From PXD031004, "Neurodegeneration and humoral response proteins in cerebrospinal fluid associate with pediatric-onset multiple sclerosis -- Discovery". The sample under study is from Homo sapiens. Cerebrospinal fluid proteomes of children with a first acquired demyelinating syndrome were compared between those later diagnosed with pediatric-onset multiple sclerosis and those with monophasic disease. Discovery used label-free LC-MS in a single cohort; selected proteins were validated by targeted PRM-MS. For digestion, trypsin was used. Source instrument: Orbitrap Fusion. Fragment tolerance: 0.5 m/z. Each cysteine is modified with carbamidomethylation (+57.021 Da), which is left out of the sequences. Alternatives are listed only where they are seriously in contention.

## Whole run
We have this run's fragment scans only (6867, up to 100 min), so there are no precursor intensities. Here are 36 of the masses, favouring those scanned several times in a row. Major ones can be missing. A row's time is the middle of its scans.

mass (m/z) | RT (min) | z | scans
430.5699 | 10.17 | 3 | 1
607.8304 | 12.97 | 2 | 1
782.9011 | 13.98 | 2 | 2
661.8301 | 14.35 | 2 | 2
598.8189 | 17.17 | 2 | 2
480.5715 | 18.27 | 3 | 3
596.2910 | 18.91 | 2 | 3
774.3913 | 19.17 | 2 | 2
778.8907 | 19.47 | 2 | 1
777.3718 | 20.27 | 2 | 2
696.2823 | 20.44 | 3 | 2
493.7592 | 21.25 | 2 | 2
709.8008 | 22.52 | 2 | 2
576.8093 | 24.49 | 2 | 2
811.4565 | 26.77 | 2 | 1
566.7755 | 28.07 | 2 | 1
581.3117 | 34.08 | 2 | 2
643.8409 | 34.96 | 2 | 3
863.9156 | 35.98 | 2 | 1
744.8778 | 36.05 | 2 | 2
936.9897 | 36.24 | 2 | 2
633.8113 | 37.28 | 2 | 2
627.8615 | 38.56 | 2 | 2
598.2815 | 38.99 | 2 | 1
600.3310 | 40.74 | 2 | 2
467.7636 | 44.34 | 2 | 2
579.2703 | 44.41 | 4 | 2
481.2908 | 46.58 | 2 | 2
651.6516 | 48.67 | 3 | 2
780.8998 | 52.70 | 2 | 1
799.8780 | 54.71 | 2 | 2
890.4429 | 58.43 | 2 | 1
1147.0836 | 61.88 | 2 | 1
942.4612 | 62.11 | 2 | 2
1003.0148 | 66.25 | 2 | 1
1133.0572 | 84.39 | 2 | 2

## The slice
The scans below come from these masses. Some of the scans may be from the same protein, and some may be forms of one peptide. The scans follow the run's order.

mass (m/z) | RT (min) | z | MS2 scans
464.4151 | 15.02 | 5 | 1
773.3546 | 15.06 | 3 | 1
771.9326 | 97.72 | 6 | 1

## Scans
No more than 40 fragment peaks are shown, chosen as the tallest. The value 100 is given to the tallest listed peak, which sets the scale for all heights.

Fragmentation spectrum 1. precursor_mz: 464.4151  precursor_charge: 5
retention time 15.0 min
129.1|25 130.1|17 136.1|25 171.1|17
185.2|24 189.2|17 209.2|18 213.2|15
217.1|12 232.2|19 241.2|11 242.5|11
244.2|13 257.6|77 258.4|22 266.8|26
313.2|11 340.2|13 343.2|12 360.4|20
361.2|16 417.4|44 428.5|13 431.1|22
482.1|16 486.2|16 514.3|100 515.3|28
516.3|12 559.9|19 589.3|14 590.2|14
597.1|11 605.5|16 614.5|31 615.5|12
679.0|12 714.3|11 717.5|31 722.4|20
Sequences that fit: {"MAHGYGEESEEERGLEPGKGR": "90%"}
Source protein: Secretogranin-1 (CHGB, P05060)
Fragment matches: immonium Y 136.1, b2-H2O 185.2, y4 2+ 209.2, y2 232.2, y5 2+ 257.6, b3 340.2, y3-NH3 343.2, y3 360.4, y4 417.4, y13 3+ or b9 2+ 482.1, y5 514.3, y5 13C 515.3, y11 2+ 614.5, y12 2+ 679.0, y13 2+ 722.4

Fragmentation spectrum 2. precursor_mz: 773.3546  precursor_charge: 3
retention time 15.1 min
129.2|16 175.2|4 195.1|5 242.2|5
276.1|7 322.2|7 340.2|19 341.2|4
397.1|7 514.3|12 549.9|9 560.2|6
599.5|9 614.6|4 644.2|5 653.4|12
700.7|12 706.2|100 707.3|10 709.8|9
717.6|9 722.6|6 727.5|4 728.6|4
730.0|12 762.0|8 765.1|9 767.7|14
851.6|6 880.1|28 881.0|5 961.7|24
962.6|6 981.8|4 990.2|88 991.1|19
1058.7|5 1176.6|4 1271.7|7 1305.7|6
The same neutral mass as scan 1, at another charge and at about the same time. The peaks in common include scan 1's b3, y5, y11 2+ and y13 2+.
Sequences that fit: {"MAHGYGEESEEERGLEPGKGR": "99%"}
Source protein: Secretogranin-1 (CHGB, P05060)
Fragment matches: b3 340.2, b4 397.1, y5 514.3, y10 2+ 549.9, b5 560.2, y11 2+ 614.6, y19 3+ 706.2, y13 2+ 722.6, y20 3+ 730.0, p-H2O 3+ 767.7, y15 2+ 851.6, y16 2+ 880.1, y17 2+ 961.7, y18 2+ 990.2, y19 2+ 1058.7

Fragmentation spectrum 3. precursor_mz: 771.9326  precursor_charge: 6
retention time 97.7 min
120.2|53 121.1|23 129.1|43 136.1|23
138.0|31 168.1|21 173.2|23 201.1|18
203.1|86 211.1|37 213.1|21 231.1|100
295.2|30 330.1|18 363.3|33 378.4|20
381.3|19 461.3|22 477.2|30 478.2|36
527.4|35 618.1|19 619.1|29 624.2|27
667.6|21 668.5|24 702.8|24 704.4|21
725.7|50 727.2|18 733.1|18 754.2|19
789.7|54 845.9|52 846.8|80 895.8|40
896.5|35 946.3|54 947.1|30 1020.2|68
Sequences that fit: none found

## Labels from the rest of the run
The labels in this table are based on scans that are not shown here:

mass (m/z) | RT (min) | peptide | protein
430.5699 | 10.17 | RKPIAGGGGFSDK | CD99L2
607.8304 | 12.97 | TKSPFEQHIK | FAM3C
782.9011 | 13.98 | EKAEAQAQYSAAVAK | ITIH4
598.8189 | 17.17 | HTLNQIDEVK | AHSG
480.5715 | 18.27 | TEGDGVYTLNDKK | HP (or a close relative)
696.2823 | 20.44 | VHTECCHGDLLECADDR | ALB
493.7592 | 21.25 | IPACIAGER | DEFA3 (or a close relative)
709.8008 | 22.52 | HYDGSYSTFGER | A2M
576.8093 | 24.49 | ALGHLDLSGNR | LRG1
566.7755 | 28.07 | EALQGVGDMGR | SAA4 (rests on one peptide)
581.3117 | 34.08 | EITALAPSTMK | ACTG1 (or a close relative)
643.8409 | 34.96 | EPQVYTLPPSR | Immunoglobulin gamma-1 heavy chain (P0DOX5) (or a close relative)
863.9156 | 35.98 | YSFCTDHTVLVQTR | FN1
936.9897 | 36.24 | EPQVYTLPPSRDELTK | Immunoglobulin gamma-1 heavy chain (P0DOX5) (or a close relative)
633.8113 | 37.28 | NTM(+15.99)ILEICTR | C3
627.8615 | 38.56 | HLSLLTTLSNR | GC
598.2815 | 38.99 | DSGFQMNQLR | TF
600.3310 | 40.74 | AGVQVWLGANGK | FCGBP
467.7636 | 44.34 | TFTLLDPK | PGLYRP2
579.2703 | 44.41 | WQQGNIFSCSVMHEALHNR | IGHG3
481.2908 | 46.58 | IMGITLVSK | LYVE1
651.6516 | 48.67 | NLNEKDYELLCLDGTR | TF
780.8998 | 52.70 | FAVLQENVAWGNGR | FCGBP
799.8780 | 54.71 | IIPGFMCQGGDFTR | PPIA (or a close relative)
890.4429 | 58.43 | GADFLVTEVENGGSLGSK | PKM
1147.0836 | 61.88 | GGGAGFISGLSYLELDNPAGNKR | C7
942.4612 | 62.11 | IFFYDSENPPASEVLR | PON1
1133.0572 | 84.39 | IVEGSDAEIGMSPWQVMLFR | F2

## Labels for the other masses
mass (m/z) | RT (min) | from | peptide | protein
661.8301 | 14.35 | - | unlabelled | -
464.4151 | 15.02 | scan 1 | MAHGYGEESEEERGLEPGKGR | CHGB
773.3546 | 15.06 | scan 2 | MAHGYGEESEEERGLEPGKGR | CHGB
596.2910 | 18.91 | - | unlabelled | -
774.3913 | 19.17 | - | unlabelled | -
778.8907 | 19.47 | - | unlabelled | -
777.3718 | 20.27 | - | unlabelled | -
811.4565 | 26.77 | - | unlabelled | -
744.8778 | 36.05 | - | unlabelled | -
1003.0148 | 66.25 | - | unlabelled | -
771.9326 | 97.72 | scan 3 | unlabelled | -